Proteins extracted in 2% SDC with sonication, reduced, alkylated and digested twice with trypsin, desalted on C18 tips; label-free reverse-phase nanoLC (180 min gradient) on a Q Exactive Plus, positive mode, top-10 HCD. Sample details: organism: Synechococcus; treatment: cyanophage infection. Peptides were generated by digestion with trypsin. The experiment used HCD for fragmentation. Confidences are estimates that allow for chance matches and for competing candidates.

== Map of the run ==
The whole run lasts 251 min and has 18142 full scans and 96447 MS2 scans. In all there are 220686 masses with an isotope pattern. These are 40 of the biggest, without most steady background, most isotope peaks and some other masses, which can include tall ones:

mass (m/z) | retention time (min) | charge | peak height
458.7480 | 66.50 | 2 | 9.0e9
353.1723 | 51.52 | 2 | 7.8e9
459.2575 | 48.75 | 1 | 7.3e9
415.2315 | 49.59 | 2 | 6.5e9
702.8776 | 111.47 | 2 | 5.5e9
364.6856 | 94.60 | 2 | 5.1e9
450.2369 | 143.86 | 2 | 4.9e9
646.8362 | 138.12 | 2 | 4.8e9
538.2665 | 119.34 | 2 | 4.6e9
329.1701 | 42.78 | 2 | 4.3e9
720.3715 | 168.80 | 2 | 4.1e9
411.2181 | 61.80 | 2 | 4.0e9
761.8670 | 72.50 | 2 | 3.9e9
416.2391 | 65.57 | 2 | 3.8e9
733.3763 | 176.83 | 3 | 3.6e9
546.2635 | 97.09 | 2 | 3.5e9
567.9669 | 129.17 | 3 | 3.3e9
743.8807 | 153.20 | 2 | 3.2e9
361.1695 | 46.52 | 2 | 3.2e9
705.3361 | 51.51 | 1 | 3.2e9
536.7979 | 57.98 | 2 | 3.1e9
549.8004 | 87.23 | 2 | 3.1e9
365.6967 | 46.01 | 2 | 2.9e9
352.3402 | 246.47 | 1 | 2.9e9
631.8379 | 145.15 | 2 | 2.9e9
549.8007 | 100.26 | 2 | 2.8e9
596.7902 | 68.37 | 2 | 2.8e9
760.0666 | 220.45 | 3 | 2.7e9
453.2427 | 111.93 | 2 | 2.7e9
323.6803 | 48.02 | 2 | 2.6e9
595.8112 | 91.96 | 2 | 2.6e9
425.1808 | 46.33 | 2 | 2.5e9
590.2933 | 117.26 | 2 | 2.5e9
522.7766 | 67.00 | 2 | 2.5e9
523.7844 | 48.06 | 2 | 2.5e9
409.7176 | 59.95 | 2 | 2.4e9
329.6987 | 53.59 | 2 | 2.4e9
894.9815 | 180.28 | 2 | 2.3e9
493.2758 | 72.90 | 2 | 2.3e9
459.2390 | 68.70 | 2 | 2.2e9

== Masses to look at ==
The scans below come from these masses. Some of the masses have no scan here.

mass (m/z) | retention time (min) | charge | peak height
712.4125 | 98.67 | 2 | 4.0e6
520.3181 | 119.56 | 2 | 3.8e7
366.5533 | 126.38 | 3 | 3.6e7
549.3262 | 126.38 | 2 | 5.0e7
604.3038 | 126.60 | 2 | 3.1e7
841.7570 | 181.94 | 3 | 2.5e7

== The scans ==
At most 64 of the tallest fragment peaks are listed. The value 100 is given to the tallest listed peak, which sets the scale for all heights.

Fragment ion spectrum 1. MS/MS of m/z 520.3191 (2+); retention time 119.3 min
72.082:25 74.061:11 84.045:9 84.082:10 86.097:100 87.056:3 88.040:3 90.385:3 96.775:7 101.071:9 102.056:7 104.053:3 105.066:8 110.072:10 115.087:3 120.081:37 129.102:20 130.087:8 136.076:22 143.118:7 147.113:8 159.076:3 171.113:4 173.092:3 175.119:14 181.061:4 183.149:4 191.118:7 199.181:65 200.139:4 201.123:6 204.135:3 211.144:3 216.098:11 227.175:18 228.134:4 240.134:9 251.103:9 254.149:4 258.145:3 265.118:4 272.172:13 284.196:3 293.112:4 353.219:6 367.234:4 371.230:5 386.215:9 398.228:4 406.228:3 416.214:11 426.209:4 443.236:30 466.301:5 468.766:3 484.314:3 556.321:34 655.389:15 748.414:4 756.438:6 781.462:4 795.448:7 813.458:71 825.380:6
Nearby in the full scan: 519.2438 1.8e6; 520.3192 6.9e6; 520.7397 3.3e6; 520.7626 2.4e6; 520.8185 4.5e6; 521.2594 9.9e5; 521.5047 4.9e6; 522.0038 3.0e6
What each peak is:
175.12	y1
386.22	y4
443.24	y5
556.32	y6
655.39	y7
756.44	y8
813.46	y9
227.18	b2
284.20	b3
484.31	b5
426.21	y5-NH3
795.45	y9-H2O
398.23	y9-H2O 2+
367.23	b4-H2O
466.30	b5-H2O
199.18	a2
143.12	internal IG-CO
159.08	internal GT
171.11	internal IG
201.12	internal TV
240.13	internal GTV-H2O
258.15	internal GTV
371.23	internal IGTV
72.08	Imm-V
74.06	Imm-T
86.10	Imm-L/I
Peptide candidates:
  LIGTVIGPGGR, 0.99

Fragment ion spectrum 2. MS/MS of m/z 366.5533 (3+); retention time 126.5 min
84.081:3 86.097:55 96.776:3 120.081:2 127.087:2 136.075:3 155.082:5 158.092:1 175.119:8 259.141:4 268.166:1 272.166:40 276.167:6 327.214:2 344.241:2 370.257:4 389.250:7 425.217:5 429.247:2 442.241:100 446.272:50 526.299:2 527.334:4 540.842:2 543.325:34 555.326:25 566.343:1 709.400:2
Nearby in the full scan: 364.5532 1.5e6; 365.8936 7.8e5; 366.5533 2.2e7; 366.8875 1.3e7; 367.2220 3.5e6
What each peak is:
175.12	y1
276.17	y2
389.25	y3
446.27	y4
543.33	y5
272.17	y5 2+
327.21	b3
442.24	b4
555.33	b5
709.40	b7
158.09	y1-NH3
259.14	y2-NH3
429.25	y4-NH3
526.30	y5-NH3
127.09	b2-NH3 2+
425.22	b4-NH3
527.33	a5
155.08	internal PG
268.17	internal LPG
86.10	Imm-L/I
Peptide candidates:
  RLGDLPGLTR, 0.99

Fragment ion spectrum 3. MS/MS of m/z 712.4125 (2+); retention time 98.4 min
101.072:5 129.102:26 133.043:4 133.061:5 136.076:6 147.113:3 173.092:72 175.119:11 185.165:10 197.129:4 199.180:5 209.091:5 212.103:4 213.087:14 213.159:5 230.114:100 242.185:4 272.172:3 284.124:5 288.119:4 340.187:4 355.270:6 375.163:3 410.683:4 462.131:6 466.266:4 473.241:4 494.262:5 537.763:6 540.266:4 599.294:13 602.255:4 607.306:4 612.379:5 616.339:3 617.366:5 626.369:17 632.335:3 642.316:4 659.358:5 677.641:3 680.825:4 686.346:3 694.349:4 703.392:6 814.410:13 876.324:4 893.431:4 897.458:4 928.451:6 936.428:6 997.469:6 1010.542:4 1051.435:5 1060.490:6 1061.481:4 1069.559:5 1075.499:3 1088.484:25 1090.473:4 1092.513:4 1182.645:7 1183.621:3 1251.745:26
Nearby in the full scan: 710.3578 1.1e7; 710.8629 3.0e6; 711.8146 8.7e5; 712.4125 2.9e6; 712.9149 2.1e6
What each peak is:
173.09	y2
1069.56	y11
1182.65	y12
242.19	b2
355.27	b3
1251.75	b12
626.37	b12 2+
284.12	y3-H2O
694.35	y7-H2O
617.37	b12-H2O 2+
703.39	precursor-H2O 2+
212.10	internal GAT-H2O
230.11	internal GAT
340.19	internal PLE
540.27	internal PLEAE
Peptide candidates:
  KLIGATKPLEAEPG, 0.35

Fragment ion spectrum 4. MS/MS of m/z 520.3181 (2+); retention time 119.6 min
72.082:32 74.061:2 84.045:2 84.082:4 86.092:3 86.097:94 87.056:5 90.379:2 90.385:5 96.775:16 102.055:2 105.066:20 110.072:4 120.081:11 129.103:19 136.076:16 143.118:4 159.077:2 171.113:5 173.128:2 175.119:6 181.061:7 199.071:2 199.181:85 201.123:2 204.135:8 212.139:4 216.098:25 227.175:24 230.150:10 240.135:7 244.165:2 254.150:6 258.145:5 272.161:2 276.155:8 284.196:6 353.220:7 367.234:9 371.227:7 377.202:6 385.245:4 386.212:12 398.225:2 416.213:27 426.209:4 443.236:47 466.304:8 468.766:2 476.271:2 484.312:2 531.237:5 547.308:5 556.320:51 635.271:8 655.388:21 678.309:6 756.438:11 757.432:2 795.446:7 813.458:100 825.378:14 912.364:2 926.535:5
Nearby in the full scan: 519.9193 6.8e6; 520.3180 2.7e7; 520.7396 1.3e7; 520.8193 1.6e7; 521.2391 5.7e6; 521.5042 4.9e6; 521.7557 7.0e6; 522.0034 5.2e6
Same precursor as scan 1 and at about the same time. Recurring here: that scan's b5, y1, y4, y5, y6, y7, y8 and y9.
What each peak is:
175.12	y1
386.21	y4
443.24	y5
556.32	y6
655.39	y7
756.44	y8
813.46	y9
926.54	y10
227.18	b2
284.20	b3
385.25	b4
484.31	b5
426.21	y5-NH3
795.45	y9-H2O
398.23	y9-H2O 2+
367.23	b4-H2O
466.30	b5-H2O
199.18	a2
143.12	internal IG-CO
159.08	internal GT
171.11	internal IG
173.13	internal TV-CO
201.12	internal TV
240.14	internal GTV-H2O
254.15	internal IGT-H2O
258.15	internal GTV
272.16	internal IGT
371.23	internal IGTV
72.08	Imm-V
74.06	Imm-T
86.10	Imm-L/I
Peptide candidates:
  LIGTVIGPGGR, 0.99

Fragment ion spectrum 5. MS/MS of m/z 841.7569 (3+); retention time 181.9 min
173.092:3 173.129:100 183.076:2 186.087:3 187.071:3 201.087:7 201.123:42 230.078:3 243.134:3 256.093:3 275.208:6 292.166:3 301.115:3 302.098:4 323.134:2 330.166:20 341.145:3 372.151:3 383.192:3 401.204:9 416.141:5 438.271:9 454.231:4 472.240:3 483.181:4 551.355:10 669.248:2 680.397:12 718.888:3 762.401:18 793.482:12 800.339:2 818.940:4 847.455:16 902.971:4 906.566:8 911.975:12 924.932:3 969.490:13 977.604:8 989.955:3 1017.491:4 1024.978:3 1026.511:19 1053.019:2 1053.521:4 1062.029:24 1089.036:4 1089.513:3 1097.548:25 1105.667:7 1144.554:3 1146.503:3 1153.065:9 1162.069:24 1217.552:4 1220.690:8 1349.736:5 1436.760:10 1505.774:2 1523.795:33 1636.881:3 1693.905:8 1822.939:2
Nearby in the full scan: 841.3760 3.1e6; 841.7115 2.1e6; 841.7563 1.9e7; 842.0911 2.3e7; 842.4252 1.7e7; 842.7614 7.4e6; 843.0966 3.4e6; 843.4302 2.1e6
What each peak is: none made
Peptide candidates: unassigned

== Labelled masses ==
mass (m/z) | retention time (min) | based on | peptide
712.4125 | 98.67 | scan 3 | KLIGATKPLEAEPG (only a guess)
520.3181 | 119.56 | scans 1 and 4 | LIGTVIGPGGR
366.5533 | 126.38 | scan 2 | RLGDLPGLTR
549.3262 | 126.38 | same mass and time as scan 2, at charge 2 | RLGDLPGLTR
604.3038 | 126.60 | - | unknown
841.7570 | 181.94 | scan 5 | unknown